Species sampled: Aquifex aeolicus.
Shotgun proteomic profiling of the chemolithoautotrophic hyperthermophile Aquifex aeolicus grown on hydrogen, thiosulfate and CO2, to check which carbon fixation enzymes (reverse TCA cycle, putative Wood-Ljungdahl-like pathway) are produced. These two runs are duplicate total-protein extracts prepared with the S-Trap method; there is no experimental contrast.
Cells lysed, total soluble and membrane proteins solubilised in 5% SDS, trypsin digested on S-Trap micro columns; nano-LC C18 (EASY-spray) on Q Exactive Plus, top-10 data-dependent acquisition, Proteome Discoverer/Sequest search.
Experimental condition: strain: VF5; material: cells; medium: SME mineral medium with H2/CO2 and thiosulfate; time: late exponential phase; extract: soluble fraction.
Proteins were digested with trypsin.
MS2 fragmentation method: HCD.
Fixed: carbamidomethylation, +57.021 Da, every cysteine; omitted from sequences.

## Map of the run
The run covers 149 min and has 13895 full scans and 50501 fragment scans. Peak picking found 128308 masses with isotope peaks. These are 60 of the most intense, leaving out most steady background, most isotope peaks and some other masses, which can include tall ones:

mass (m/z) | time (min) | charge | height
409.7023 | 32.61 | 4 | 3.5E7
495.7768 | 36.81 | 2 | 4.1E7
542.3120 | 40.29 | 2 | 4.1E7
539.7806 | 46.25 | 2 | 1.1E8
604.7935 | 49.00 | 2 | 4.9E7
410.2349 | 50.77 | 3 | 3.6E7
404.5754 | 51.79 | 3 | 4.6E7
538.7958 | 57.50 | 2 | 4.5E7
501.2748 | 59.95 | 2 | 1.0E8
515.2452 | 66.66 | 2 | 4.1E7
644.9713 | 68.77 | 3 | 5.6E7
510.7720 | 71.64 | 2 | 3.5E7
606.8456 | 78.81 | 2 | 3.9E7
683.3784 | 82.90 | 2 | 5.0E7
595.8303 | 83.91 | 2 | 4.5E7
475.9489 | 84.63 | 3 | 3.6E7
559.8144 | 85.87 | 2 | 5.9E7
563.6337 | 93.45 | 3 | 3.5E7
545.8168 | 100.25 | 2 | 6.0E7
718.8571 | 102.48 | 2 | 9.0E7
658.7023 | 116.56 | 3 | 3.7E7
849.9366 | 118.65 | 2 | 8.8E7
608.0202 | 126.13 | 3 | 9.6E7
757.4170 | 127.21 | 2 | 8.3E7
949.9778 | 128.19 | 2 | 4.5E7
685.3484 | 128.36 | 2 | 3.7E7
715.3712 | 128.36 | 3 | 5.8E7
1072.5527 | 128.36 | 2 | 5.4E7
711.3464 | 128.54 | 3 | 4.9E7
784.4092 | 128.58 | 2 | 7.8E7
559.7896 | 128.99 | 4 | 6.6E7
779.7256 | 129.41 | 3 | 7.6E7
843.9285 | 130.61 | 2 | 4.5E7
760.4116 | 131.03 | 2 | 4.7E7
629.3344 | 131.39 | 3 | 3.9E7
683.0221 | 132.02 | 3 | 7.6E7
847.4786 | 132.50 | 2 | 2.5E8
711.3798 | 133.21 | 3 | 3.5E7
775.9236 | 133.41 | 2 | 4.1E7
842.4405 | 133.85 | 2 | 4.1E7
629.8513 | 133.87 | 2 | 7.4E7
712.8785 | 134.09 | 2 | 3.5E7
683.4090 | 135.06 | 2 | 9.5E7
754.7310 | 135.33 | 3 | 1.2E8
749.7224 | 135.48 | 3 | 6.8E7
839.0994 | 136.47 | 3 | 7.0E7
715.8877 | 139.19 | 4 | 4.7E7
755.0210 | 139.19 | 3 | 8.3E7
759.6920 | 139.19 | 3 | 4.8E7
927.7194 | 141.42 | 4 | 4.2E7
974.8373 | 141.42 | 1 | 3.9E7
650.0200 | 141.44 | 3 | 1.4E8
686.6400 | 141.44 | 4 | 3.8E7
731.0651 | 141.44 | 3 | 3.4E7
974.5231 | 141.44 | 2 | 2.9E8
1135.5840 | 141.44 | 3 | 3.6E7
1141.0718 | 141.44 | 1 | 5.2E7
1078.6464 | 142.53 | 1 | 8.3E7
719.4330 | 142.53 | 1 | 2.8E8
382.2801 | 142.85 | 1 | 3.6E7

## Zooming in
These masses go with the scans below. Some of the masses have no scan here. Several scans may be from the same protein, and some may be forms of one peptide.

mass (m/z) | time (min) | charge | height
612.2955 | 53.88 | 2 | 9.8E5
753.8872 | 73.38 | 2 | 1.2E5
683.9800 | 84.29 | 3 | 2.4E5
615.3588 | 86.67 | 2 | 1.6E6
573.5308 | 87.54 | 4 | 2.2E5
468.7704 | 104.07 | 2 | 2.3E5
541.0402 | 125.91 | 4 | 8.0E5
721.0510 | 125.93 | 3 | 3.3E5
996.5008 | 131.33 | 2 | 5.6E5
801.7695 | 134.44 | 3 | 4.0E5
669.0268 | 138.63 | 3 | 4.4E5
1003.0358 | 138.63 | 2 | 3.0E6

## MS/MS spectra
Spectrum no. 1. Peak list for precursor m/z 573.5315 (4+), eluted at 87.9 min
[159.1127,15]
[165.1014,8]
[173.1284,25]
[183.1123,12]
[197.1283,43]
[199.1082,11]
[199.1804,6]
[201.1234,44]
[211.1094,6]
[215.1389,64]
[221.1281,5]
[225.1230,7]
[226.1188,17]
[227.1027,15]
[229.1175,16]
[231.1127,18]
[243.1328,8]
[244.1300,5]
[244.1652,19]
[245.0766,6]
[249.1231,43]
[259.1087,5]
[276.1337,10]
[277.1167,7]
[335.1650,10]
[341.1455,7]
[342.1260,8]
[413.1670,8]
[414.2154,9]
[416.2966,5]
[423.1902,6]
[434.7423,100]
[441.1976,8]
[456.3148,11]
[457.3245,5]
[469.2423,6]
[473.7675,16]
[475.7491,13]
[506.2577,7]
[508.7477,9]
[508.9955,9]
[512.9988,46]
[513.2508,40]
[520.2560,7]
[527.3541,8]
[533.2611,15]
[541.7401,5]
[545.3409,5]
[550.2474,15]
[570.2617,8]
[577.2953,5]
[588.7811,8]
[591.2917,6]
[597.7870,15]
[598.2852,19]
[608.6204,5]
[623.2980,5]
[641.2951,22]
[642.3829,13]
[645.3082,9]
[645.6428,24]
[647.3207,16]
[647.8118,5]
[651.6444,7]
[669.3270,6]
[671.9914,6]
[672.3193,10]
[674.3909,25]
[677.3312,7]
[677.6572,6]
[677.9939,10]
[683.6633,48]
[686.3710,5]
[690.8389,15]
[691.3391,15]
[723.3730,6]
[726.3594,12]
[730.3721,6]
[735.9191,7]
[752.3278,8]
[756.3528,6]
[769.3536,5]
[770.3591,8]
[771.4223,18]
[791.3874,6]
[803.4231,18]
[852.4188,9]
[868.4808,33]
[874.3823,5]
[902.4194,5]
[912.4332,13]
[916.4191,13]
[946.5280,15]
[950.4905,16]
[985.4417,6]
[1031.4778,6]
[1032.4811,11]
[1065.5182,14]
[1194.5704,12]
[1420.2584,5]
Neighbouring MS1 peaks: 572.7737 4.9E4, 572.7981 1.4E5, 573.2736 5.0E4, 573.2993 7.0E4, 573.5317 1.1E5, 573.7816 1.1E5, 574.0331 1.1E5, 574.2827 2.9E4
Fragment ions: 215.1389 = a2+; 225.1230 = b2-H2O+; 243.1328 = b2+; 341.1455 = internal PQD; 416.2966 = y3+; 469.2423 = internal PQDK; 475.7491 = y7++; 512.9988 = y17++++; 513.2508 = y17++++ M+1; 533.2611 = y8++; 545.3409 = y4+; 588.7811 = y9-H2O++; 597.7870 = y9++; 598.2852 = internal PQDKE; 608.6204 = y15+++; 647.3207 = y10++; 674.3909 = y5+; 683.6633 = y17+++; 690.8389 = y11++; 691.3391 = y11++ M+1; 726.3594 = y12++; 803.4231 = y6+; 912.4332 = y15++; 950.4905 = y7+; 1065.5182 = y8+; 1194.5704 = y9+
Match: ELPQDKEASVEDFEEERIK
Probability: 99%
Runners-up: -
Source protein: Folate-binding protein YgfZ (aq_2004, O67807)
Probably co-isolated: EVFQAFM(+15.99)EK (2+), giving 229.1175 = b2+; 423.1902 = y3+; 570.2617 = y4+; 641.2951 = y5+; 769.3536 = y6+; 916.4191 = y7+

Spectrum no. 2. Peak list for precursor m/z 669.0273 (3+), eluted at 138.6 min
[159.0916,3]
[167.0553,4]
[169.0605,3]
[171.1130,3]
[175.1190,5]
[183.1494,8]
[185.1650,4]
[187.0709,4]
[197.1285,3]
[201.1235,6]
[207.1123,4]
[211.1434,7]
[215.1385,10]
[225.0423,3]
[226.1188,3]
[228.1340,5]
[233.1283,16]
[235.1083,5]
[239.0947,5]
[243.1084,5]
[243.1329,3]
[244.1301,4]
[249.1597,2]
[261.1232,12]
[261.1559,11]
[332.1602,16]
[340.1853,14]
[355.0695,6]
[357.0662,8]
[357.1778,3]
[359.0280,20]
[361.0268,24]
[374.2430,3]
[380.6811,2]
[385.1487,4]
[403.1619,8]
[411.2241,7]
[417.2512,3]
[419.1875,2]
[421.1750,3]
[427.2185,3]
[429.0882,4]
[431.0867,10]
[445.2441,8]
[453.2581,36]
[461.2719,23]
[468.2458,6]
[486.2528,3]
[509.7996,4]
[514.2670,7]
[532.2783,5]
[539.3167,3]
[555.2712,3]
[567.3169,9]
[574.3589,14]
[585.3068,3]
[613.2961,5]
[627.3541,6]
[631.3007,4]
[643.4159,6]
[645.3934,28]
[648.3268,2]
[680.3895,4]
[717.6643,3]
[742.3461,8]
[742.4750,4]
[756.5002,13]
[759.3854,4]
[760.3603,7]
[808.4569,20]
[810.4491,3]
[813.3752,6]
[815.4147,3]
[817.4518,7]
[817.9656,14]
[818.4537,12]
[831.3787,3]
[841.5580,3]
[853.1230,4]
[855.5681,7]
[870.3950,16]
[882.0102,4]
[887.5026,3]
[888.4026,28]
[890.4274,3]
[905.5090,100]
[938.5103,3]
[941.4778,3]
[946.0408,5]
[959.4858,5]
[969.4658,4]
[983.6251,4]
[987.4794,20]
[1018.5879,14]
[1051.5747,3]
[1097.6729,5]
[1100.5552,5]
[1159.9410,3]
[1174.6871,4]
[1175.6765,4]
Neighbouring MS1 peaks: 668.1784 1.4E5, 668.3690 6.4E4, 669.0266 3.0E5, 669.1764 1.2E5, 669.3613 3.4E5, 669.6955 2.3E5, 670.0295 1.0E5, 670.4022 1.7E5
Fragment ions: 169.0605 = b2-H2O+; 183.1494 = internal PL-CO; 187.0709 = b2+; 201.1235 = internal IS; 207.1123 = internal FS-CO; 211.1434 = internal PL; 215.1385 = internal LE-CO; 228.1340 = internal LN; 233.1283 = internal PY-CO; 235.1083 = internal FS; 243.1329 = internal LE; 244.1301 = y2-NH3+; 261.1232 = internal PY; 261.1559 = y2+; 332.1602 = internal FSP; 340.1853 = internal PLE; 357.1778 = internal EAGV; 374.2430 = y3+; 403.1619 = b4-H2O+; 411.2241 = internal PLEA; 421.1750 = b4+; 427.2185 = internal SPLE; 445.2441 = internal FSPL; 453.2581 = y8++; 461.2719 = y4+; 468.2458 = internal PLEAG; 509.7996 = y9++; 532.2783 = internal PYAIS; 567.3169 = internal PLEAGV; 574.3589 = y5+; 613.2961 = b6-H2O+; 631.3007 = b6+; 645.3934 = y6+; 742.3461 = b7-H2O+; 760.3603 = b7+; 808.4569 = y7+; 813.3752 = b8-H2O+; 831.3787 = b8+; 870.3950 = b9-H2O+; 887.5026 = y8-H2O+; 888.4026 = b9+; 905.5090 = y8+; 938.5103 = y18++; 959.4858 = a10+; 969.4658 = b10-H2O+; 987.4794 = b10+; 1018.5879 = y9+; 1100.5552 = b11+; 1174.6871 = y11+
Match: EGFSPLEAGVLPYAISLNK
Probability: 99%
Runners-up: -
Source protein: Folate-binding protein YgfZ (aq_2004, O67807)

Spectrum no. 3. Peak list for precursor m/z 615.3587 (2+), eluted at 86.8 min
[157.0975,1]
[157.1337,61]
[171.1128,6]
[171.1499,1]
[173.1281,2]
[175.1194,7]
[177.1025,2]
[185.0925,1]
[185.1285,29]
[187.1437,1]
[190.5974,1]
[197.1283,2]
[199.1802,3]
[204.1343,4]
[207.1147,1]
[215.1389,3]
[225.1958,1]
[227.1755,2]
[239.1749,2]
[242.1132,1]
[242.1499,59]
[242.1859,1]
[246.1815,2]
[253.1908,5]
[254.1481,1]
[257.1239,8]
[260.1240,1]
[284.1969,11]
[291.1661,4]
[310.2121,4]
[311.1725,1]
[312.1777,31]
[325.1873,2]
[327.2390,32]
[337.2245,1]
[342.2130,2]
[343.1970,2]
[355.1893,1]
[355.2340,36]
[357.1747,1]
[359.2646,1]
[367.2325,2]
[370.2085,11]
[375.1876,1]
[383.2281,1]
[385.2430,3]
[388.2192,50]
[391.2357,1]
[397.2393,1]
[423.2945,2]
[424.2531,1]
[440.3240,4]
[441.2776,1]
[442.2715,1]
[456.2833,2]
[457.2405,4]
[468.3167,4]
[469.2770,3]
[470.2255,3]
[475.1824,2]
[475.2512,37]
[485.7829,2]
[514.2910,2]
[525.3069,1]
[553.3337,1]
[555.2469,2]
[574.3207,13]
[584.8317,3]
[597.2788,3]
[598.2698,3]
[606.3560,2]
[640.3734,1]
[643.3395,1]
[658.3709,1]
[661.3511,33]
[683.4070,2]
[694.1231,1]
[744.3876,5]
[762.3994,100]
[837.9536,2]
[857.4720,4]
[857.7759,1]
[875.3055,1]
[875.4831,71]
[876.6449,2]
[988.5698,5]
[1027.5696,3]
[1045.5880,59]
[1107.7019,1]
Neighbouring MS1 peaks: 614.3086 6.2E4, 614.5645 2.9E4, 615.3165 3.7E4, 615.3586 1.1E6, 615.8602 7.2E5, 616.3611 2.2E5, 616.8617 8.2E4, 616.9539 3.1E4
Fragment ions: 157.0975 = internal SP-CO; 157.1337 = a2+; 171.1128 = internal IG; 185.0925 = internal SP; 185.1285 = b2+; 187.1437 = internal IT-CO; 197.1283 = internal IT-H2O; 199.1802 = internal LI-CO; 204.1343 = y2+; 215.1389 = internal IT; 227.1755 = internal LI; 242.1132 = internal PSG; 242.1499 = b3+; 284.1969 = internal IGL; 291.1661 = y3+; 327.2390 = a4+; 337.2245 = b4-H2O+; 355.2340 = b4+; 370.2085 = y4-H2O+; 375.1876 = internal TSVS; 385.2430 = internal GLIT; 388.2192 = y4+; 440.3240 = a5+; 457.2405 = y5-H2O+; 468.3167 = b5+; 475.2512 = y5+; 485.7829 = y10-H2O++; 514.2910 = y11-H2O++; 574.3207 = y6+; 606.3560 = p-H2O++; 643.3395 = y7-H2O+; 661.3511 = y7+; 744.3876 = y8-H2O+; 762.3994 = y8+; 857.4720 = y9-H2O+; 875.4831 = y9+; 988.5698 = y10+; 1027.5696 = y11-H2O+; 1045.5880 = y11+
Match: AIGLITSVSPSGK
Probability: 99%
Runners-up: -
Source protein: Folate-binding protein YgfZ (aq_2004, O67807)

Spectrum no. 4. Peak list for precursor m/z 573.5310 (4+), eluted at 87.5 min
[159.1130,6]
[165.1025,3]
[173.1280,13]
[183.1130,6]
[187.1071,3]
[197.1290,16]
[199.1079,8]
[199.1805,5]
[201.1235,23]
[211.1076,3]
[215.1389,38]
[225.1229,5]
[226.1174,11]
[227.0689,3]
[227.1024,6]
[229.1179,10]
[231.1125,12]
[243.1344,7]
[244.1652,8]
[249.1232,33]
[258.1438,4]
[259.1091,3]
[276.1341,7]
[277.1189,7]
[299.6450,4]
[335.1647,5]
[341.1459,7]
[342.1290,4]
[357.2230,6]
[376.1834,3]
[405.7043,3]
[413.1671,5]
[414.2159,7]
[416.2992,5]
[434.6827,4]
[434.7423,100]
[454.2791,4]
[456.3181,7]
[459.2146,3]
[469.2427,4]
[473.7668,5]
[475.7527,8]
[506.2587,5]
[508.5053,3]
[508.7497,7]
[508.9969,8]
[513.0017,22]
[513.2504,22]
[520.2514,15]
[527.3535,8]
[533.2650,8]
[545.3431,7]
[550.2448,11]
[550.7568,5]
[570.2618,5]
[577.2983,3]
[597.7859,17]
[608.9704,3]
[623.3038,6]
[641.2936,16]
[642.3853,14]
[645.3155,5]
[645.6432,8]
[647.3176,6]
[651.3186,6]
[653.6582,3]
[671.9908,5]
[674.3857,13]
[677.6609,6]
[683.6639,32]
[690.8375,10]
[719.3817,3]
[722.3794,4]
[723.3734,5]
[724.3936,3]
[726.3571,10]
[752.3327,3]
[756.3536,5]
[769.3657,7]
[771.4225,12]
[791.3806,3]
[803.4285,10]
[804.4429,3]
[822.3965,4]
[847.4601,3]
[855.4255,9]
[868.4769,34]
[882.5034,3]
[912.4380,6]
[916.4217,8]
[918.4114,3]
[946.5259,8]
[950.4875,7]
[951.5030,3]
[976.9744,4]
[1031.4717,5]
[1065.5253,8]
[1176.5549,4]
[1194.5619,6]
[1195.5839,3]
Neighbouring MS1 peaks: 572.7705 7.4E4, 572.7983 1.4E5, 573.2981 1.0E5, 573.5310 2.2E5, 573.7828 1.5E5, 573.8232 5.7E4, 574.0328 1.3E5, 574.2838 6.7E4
The same precursor as scan 1 and at about the same time. The peaks in common include scan 1's y9+, y9++, y10++, y11++, y12++, y15++, y17+++ and y17++++.
Fragment ions: 215.1389 = a2+; 225.1229 = b2-H2O+; 243.1344 = b2+; 258.1438 = internal ASV; 341.1459 = internal PQD; 416.2992 = y3+; 469.2427 = internal PQDK; 475.7527 = y7++; 513.0017 = y17++++; 513.2504 = y17++++ M+1; 533.2650 = y8++; 545.3431 = y4+; 597.7859 = y9++; 647.3176 = y10++; 651.3186 = y16+++; 674.3857 = y5+; 683.6639 = y17+++; 690.8375 = y11++; 726.3571 = y12++; 803.4285 = y6+; 822.3965 = b7-H2O+; 912.4380 = y15++; 950.4875 = y7+; 1065.5253 = y8+; 1176.5549 = y9-H2O+; 1194.5619 = y9+
Match: ELPQDKEASVEDFEEERIK
Probability: 99%
Runners-up: -
Source protein: Folate-binding protein YgfZ (aq_2004, O67807)

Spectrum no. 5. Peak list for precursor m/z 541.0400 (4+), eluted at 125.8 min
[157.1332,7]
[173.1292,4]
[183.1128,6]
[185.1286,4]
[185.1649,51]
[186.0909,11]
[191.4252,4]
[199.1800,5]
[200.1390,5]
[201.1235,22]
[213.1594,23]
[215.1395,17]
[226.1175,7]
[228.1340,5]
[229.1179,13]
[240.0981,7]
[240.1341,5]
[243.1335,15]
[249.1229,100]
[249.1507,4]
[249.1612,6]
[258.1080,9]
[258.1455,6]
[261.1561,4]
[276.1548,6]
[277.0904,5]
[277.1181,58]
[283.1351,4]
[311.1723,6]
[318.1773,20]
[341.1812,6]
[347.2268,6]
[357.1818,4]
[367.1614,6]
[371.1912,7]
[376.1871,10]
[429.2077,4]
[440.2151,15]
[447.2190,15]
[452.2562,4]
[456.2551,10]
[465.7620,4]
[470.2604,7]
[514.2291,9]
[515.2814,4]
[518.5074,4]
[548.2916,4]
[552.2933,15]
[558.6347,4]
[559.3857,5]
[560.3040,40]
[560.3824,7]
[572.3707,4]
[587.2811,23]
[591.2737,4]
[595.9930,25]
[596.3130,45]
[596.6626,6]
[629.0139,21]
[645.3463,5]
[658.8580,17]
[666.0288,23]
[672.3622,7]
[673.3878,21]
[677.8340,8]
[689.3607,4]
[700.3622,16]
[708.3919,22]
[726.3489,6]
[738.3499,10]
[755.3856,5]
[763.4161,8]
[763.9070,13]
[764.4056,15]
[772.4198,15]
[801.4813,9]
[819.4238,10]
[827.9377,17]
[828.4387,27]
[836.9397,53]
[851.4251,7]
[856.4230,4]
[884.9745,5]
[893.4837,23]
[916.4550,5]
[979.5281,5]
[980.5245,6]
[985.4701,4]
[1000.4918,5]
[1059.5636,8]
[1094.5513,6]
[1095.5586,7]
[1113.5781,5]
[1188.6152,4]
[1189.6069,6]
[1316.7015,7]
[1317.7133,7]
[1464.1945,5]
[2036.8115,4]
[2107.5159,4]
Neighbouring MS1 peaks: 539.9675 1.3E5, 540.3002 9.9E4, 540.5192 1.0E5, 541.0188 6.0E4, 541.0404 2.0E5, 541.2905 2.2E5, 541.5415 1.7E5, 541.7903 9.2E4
Fragment ions: 185.1649 = internal VI-CO; 200.1390 = internal QV-CO; 201.1235 = internal EV-CO; 213.1594 = internal VI; 215.1395 = internal IE-CO; 228.1340 = internal QV; 229.1179 = internal EV; 240.0981 = internal EQ-H2O; 240.1341 = internal KE-H2O; 243.1335 = internal IE; 249.1229 = a2+; 258.1080 = internal EQ; 258.1455 = internal KE; 261.1561 = y2+; 277.1181 = b2+; 318.1773 = y3+; 371.1912 = internal IEQ; 376.1871 = b3+; 429.2077 = y4-H2O+; 447.2190 = y4+; 465.7620 = y8++; 470.2604 = internal VIEQ; 515.2814 = y13+++; 560.3040 = y5+; 595.9930 = y15+++; 629.0139 = y16+++; 658.8580 = y11++; 673.3878 = y6+; 708.3919 = y12++; 763.4161 = y13-H2O++; 763.9070 = y13-NH3++; 764.4056 = y13-NH3++ M+1; 772.4198 = y13++; 801.4813 = y7+; 827.9377 = y14-H2O++; 828.4387 = y14-H2O++ M+1; 836.9397 = y14++; 884.9745 = y15-NH3++; 893.4837 = y15++; 1059.5636 = y9+; 1188.6152 = y10+; 1316.7015 = y11+; 1317.7133 = y11+ M+1
Match: FEVIEQVKEEEKILEGNK
Probability: 99%
Runners-up: -
Source protein: Folate-binding protein YgfZ (aq_2004, O67807)

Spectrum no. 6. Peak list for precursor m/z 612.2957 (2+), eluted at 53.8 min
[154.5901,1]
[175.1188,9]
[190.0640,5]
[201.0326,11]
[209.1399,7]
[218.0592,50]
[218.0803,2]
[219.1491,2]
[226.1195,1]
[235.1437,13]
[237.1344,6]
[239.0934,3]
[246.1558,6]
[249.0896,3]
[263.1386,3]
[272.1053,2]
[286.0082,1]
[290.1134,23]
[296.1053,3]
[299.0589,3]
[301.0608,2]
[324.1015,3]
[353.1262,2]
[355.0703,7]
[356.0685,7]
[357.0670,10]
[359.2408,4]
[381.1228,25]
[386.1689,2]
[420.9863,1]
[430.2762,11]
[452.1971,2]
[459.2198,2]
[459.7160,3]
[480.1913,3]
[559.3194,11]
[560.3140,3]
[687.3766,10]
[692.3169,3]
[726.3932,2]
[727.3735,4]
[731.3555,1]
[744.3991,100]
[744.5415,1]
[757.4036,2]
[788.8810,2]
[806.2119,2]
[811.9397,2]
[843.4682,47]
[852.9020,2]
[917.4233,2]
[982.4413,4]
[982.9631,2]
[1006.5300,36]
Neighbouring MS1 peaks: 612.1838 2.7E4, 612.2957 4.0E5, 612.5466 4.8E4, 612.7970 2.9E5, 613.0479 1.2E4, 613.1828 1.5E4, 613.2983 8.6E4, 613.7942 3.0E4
Fragment ions: 175.1188 = y1+; 190.0640 = a2+; 218.0592 = b2+; 235.1437 = internal YV-CO; 246.1558 = y2+; 263.1386 = internal YV; 296.1053 = internal CY-CO; 324.1015 = internal CY; 353.1262 = a3+; 359.2408 = y3+; 381.1228 = b3+; 386.1689 = internal GQEA; 430.2762 = y4+; 452.1971 = a4+; 480.1913 = b4+; 559.3194 = y5+; 687.3766 = y6+; 726.3932 = y7-H2O+; 727.3735 = y7-NH3+; 744.3991 = y7+; 843.4682 = y8+; 1006.5300 = y9+
Match: GCYVGQEAIAR
Probability: 99%
Runners-up: -
Source protein: Folate-binding protein YgfZ (aq_2004, O67807)

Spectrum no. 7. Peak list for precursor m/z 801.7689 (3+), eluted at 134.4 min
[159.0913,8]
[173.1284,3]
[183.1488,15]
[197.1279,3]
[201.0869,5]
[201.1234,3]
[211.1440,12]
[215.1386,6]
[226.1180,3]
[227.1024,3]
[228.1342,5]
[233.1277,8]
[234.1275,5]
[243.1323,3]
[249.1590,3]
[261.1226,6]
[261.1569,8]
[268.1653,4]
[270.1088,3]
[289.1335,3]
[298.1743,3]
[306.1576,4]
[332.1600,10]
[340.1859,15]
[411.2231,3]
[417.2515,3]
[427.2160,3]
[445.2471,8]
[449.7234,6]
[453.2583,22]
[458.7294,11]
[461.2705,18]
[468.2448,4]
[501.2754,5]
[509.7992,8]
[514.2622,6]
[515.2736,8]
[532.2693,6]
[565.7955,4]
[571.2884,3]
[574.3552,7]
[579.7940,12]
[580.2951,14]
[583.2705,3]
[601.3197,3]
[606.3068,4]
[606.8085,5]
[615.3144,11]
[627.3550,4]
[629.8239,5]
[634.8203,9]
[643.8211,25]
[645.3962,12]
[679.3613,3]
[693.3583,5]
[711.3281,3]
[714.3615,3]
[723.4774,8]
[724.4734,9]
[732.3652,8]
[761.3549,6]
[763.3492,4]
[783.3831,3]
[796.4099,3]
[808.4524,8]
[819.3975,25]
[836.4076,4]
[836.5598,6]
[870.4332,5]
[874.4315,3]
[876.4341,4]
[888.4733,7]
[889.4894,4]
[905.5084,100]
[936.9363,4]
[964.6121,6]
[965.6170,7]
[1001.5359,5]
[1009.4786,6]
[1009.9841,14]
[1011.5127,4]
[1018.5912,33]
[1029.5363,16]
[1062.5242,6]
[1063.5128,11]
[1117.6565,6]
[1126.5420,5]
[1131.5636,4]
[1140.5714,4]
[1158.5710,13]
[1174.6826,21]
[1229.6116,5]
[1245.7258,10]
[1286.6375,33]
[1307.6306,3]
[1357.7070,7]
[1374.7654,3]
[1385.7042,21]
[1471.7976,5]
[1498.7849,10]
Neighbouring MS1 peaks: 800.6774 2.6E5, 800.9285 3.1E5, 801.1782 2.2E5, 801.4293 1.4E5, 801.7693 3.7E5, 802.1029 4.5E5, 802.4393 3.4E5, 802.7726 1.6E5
Compared with scan 2, this peptide measures about 398.22 Da heavier. The peaks in common include that scan's y5+, y6+, y7+, y8+, y8++, y9+, y9++ and y11+. Moved by the same mass: scan 2's b4+ to 819.3975 (b7+ here), b6+ to 1029.5363 (b9+ here), b7+ to 1158.5710 (b10+ here), b8+ to 1229.6116 (b11+ here), b9+ to 1286.6375 (b12+ here).
Fragment ions: 173.1284 = internal IS-CO; 183.1488 = internal PL-CO; 201.0869 = internal EA; 201.1234 = internal IS; 211.1440 = internal PL; 215.1386 = a2+; 228.1342 = internal LN; 233.1277 = internal PY-CO; 243.1323 = b2+; 261.1226 = internal PY; 261.1569 = y2+; 298.1743 = internal SPL; 332.1600 = internal FSP; 340.1859 = internal PLE; 411.2231 = internal PLEA; 427.2160 = internal SPLE; 445.2471 = internal FSPL; 449.7234 = b8-H2O++; 453.2583 = y8++; 458.7294 = b8++; 461.2705 = y4+; 468.2448 = internal PLEAG; 509.7992 = y9++; 515.2736 = b9++; 574.3552 = y5+; 579.7940 = b10++; 580.2951 = b10++ M+1; 606.3068 = b11-H2O++; 606.8085 = b11-H2O++ M+1; 615.3144 = b11++; 634.8203 = b12-H2O++; 643.8211 = b12++; 645.3962 = y6+; 679.3613 = y13-NH3++; 693.3583 = b13++; 714.3615 = b6-H2O+; 732.3652 = b6+; 808.4524 = y7+; 819.3975 = b7+; 888.4733 = y8-NH3+; 905.5084 = y8+; 1001.5359 = a9+; 1011.5127 = b9-H2O+; 1018.5912 = y9+; 1029.5363 = b9+; 1117.6565 = y10+; 1140.5714 = b10-H2O+; 1158.5710 = b10+; 1174.6826 = y11+; 1229.6116 = b11+; 1245.7258 = y12+; 1286.6375 = b12+; 1357.7070 = a13+; 1374.7654 = y13+; 1385.7042 = b13+; 1498.7849 = b14+
Match: ELREGFSPLEAGVLPYAISLNK
Probability: 99%
Runners-up: -
Source protein: Folate-binding protein YgfZ (aq_2004, O67807)

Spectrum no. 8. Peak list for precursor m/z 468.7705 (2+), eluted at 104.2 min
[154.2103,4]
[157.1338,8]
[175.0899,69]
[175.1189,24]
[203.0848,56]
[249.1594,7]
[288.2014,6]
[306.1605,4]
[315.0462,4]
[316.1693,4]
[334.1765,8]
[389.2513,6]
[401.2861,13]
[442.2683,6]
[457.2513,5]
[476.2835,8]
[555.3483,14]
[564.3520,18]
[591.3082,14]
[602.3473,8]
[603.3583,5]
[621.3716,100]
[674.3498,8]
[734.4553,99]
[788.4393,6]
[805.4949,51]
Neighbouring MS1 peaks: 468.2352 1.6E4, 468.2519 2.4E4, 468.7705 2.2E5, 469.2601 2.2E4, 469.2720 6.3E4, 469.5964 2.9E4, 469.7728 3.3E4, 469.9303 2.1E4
Fragment ions: 175.0899 = a2+; 175.1189 = y1+; 203.0848 = b2+; 288.2014 = y2+; 316.1693 = b3+; 334.1765 = internal LGY; 401.2861 = y3+; 564.3520 = y4+; 621.3716 = y5+; 734.4553 = y6+; 805.4949 = y7+
Match: MALGYILR
Probability: 99%
Runners-up: -
Source protein: Folate-binding protein YgfZ (aq_2004, O67807)

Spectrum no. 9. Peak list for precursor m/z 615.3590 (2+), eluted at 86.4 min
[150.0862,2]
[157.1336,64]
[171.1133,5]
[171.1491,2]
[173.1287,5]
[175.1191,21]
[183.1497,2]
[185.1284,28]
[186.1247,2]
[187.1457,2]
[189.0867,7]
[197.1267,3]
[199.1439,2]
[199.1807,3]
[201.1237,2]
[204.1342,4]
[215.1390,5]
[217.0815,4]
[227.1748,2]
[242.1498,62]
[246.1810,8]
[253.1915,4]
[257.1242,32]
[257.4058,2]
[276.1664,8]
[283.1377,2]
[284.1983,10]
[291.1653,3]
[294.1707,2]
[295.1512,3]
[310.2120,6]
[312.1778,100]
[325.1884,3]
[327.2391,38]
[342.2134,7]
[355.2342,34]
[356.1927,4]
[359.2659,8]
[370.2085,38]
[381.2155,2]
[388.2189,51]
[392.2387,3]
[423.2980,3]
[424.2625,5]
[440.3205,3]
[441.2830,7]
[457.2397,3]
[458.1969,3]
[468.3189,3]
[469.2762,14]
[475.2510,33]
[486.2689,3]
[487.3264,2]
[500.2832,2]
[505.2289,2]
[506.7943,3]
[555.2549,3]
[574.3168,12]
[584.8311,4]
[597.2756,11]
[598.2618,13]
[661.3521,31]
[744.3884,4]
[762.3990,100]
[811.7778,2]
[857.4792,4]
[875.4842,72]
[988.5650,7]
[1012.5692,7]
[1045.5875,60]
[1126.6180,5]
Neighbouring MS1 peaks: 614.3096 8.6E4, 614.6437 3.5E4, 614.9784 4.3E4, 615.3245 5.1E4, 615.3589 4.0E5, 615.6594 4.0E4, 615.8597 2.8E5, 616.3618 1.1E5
Same precursor as scan 3 and at about the same time. Recurring here: that scan's y4+, y5+, y6+, y7+, y8+, y9+, y10+ and y11+.
Fragment ions: 157.1336 = a2+; 171.1133 = internal IG; 185.1284 = b2+; 186.1247 = y2-H2O+; 187.1457 = internal IT-CO; 189.0867 = internal TS; 197.1267 = internal IT-H2O; 199.1807 = internal LI-CO; 204.1342 = y2+; 215.1390 = internal IT; 227.1748 = internal LI; 242.1498 = b3+; 284.1983 = internal IGL; 291.1653 = y3+; 327.2391 = a4+; 355.2342 = b4+; 370.2085 = y4-H2O+; 388.2189 = y4+; 440.3205 = a5+; 457.2397 = y5-H2O+; 468.3189 = b5+; 475.2510 = y5+; 486.2689 = y10-NH3++; 574.3168 = y6+; 661.3521 = y7+; 744.3884 = y8-H2O+; 762.3990 = y8+; 857.4792 = y9-H2O+; 875.4842 = y9+; 988.5650 = y10+; 1045.5875 = y11+
Match: AIGLITSVSPSGK
Probability: 99%
Runners-up: -
Source protein: Folate-binding protein YgfZ (aq_2004, O67807)

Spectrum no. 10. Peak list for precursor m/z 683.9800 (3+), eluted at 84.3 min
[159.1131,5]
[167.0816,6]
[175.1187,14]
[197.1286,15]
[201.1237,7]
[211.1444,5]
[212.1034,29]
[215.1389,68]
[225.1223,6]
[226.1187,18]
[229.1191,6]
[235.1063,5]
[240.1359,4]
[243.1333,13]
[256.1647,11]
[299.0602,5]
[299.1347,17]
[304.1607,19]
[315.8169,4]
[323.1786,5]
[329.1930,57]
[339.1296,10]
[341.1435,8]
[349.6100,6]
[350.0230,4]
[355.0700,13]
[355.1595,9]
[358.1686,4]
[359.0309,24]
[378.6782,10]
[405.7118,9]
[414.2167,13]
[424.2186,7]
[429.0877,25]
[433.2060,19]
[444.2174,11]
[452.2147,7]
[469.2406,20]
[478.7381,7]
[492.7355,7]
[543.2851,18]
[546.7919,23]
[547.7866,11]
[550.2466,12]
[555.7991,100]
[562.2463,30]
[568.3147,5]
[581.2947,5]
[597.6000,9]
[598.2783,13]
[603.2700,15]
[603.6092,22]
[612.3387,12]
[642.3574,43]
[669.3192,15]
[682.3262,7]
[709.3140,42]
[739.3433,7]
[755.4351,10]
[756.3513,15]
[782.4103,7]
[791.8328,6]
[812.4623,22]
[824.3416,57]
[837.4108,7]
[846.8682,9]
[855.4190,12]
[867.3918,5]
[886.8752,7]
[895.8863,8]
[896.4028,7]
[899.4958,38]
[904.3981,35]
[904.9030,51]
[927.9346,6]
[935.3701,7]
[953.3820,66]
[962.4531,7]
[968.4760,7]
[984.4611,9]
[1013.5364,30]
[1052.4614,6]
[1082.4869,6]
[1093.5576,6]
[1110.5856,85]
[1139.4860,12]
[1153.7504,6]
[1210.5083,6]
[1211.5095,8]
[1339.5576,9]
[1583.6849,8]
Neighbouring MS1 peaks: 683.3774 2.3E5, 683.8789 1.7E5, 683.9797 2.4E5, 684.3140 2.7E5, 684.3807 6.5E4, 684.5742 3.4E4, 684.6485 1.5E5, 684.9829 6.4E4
Relative to scan 4, the neutral mass is about 241.18 Da lighter. The peaks in common include scan 4's b2+. Shifted by that mass: that scan's y3+ to 175.1187 (y1+ here), y4+ to 304.1607 (y2+ here), y5+ to 433.2060 (y3+ here), y6+ to 562.2463 (y4+ here), y7+ to 709.3140 (y5+ here).
Fragment ions: 175.1187 = y1+; 215.1389 = a2+; 225.1223 = b2-H2O+; 243.1333 = b2+; 304.1607 = y2+; 341.1435 = internal PQD; 355.1595 = y5++; 433.2060 = y3+; 469.2406 = internal PQDK; 562.2463 = y4+; 598.2783 = internal PQDKE; 603.2700 = y15+++; 603.6092 = y15+++ M+1; 669.3192 = internal PQDKEA; 709.3140 = y5+; 791.8328 = y13++; 824.3416 = y6+; 846.8682 = y14-H2O++; 895.8863 = y15-NH3++; 904.3981 = y15++; 904.9030 = y15++ M+1; 935.3701 = y7-H2O+; 953.3820 = y7+; 1052.4614 = y8+; 1139.4860 = y9+; 1210.5083 = y10+; 1211.5095 = y10+ M+1; 1339.5576 = y11+
Match: ELPQDKEASVEDFEEER
Probability: 99%
Runners-up: -
Source protein: Folate-binding protein YgfZ (aq_2004, O67807)
Probably co-isolated: AAIPNSGIVVDGPR (2+), giving 256.1647 = b3+; 329.1930 = y3+; 444.2174 = y4+; 543.2851 = y5+; 642.3574 = y6+; 755.4351 = y7+; 812.4623 = y8+; 899.4958 = y9+; 1013.5364 = y10+; 1110.5856 = y11+

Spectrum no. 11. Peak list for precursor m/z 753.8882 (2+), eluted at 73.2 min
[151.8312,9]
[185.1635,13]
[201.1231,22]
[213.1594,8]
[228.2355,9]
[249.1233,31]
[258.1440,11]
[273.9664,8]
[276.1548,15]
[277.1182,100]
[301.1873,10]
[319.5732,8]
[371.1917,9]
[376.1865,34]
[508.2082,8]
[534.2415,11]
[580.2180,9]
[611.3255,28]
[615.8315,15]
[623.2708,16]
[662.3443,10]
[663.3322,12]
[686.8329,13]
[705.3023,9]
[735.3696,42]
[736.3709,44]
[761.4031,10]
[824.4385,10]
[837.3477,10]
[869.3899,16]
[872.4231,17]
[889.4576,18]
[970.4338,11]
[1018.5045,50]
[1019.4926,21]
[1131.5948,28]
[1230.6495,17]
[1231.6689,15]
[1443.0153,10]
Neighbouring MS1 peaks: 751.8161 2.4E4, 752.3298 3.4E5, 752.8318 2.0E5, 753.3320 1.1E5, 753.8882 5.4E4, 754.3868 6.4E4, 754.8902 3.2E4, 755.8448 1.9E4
Compared with scan 5, this peptide measures about 654.37 Da lighter. Recurring here: that scan's b2+ and b3+. Moved by the same mass: scan 5's y10+ to 534.2415 (y4+ here).
Fragment ions: 185.1635 = internal VI-CO; 213.1594 = internal VI; 249.1233 = a2+; 258.1440 = y2-H2O+; 276.1548 = y2+; 277.1182 = b2+; 371.1917 = internal IEQ; 376.1865 = b3+; 534.2415 = y4+; 615.8315 = y10++; 761.4031 = y6+; 889.4576 = y7+; 1018.5045 = y8+; 1131.5948 = y9+; 1230.6495 = y10+
Match: FEVIEQVKEEEK
Probability: 99%
Runners-up: -
Source protein: Folate-binding protein YgfZ (aq_2004, O67807)

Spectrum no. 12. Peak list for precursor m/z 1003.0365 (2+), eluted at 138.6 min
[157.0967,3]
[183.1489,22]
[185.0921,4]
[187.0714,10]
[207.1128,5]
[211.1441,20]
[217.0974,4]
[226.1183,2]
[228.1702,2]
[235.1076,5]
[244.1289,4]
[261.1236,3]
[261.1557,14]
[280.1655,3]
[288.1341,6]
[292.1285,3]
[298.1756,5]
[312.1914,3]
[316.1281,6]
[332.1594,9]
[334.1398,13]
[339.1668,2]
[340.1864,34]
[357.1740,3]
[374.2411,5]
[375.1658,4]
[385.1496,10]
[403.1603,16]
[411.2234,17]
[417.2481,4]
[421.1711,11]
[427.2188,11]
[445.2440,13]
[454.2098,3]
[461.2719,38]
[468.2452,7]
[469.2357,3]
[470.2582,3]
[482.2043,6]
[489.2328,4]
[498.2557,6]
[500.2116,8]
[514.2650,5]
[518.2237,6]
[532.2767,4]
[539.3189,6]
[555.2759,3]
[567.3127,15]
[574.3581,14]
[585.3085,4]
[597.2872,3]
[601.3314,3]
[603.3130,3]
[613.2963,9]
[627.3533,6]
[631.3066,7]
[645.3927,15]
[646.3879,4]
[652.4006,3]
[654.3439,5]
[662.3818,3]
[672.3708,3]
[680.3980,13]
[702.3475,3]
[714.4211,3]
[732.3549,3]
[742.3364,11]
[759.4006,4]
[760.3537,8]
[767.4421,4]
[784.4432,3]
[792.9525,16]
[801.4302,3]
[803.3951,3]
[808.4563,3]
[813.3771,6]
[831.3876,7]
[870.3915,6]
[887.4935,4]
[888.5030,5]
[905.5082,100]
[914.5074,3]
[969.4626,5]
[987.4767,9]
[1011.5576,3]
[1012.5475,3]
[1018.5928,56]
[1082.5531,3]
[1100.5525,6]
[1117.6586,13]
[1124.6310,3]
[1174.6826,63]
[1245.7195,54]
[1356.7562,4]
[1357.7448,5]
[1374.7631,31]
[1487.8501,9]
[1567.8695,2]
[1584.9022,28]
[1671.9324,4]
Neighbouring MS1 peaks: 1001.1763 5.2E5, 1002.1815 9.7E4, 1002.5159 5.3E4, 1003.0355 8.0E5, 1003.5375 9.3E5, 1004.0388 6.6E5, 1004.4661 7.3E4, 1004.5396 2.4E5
The same neutral mass as scan 2, at another charge and at about the same time. Recurring here: scan 2's y3+, y4+, y5+, y6+, y7+, y8+, y9+ and y11+.
Fragment ions: 157.0967 = internal GV; 183.1489 = internal PL-CO; 185.0921 = internal SP; 187.0714 = b2+; 207.1128 = internal FS-CO; 211.1441 = internal PL; 217.0974 = internal FS-H2O; 235.1076 = internal FS; 244.1289 = y2-NH3+; 261.1236 = internal PY; 261.1557 = y2+; 280.1655 = internal SPL-H2O; 292.1285 = internal GFS; 298.1756 = internal SPL; 316.1281 = b3-H2O+; 332.1594 = internal FSP; 334.1398 = b3+; 340.1864 = internal PLE; 357.1740 = internal EAGV; 374.2411 = y3+; 403.1603 = b4-H2O+; 411.2234 = internal PLEA; 421.1711 = b4+; 427.2188 = internal SPLE; 445.2440 = internal FSPL; 461.2719 = y4+; 468.2452 = internal PLEAG; 500.2116 = b5-H2O+; 518.2237 = b5+; 532.2767 = internal PYAIS; 567.3127 = internal PLEAGV; 574.3581 = y5+; 603.3130 = a6+; 613.2963 = b6-H2O+; 631.3066 = b6+; 645.3927 = y6+; 732.3549 = a7+; 742.3364 = b7-H2O+; 760.3537 = b7+; 784.4432 = y15-NH3++; 792.9525 = y15++; 803.3951 = a8+; 808.4563 = y7+; 813.3771 = b8-H2O+; 831.3876 = b8+; 870.3915 = b9-H2O+; 887.4935 = y8-H2O+; 905.5082 = y8+; 969.4626 = b10-H2O+; 987.4767 = b10+; 1018.5928 = y9+; 1082.5531 = b11-H2O+; 1100.5525 = b11+; 1117.6586 = y10+; 1174.6826 = y11+; 1245.7195 = y12+; 1356.7562 = y13-H2O+; 1357.7448 = y13-NH3+; 1374.7631 = y13+; 1487.8501 = y14+; 1567.8695 = y15-NH3+; 1584.9022 = y15+; 1671.9324 = y16+
Match: EGFSPLEAGVLPYAISLNK
Probability: 99%
Runners-up: -
Source protein: Folate-binding protein YgfZ (aq_2004, O67807)

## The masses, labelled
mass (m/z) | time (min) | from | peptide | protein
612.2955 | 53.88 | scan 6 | GCYVGQEAIAR | Folate-binding protein YgfZ (O67807)
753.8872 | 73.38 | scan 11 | FEVIEQVKEEEK | Folate-binding protein YgfZ (O67807)
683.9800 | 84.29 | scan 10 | ELPQDKEASVEDFEEER | Folate-binding protein YgfZ (O67807)
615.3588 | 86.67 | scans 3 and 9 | AIGLITSVSPSGK | Folate-binding protein YgfZ (O67807)
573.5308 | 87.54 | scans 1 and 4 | ELPQDKEASVEDFEEERIK | Folate-binding protein YgfZ (O67807)
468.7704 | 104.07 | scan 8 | MALGYILR | Folate-binding protein YgfZ (O67807)
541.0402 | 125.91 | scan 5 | FEVIEQVKEEEKILEGNK | Folate-binding protein YgfZ (O67807)
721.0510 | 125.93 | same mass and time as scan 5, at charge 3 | FEVIEQVKEEEKILEGNK | Folate-binding protein YgfZ (O67807)
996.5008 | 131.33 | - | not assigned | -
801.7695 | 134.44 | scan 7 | ELREGFSPLEAGVLPYAISLNK | Folate-binding protein YgfZ (O67807)
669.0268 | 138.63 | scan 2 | EGFSPLEAGVLPYAISLNK | Folate-binding protein YgfZ (O67807)
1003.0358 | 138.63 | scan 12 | EGFSPLEAGVLPYAISLNK | Folate-binding protein YgfZ (O67807)

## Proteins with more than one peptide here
- Scans 1, 2, 3, 4, 5, 6, 7, 8, 9, 10, 11 and 12: 9 peptides of Folate-binding protein YgfZ (aq_2004, O67807). These scans cover residues 15-33, 42-74 and 88-126 of its 153 residues.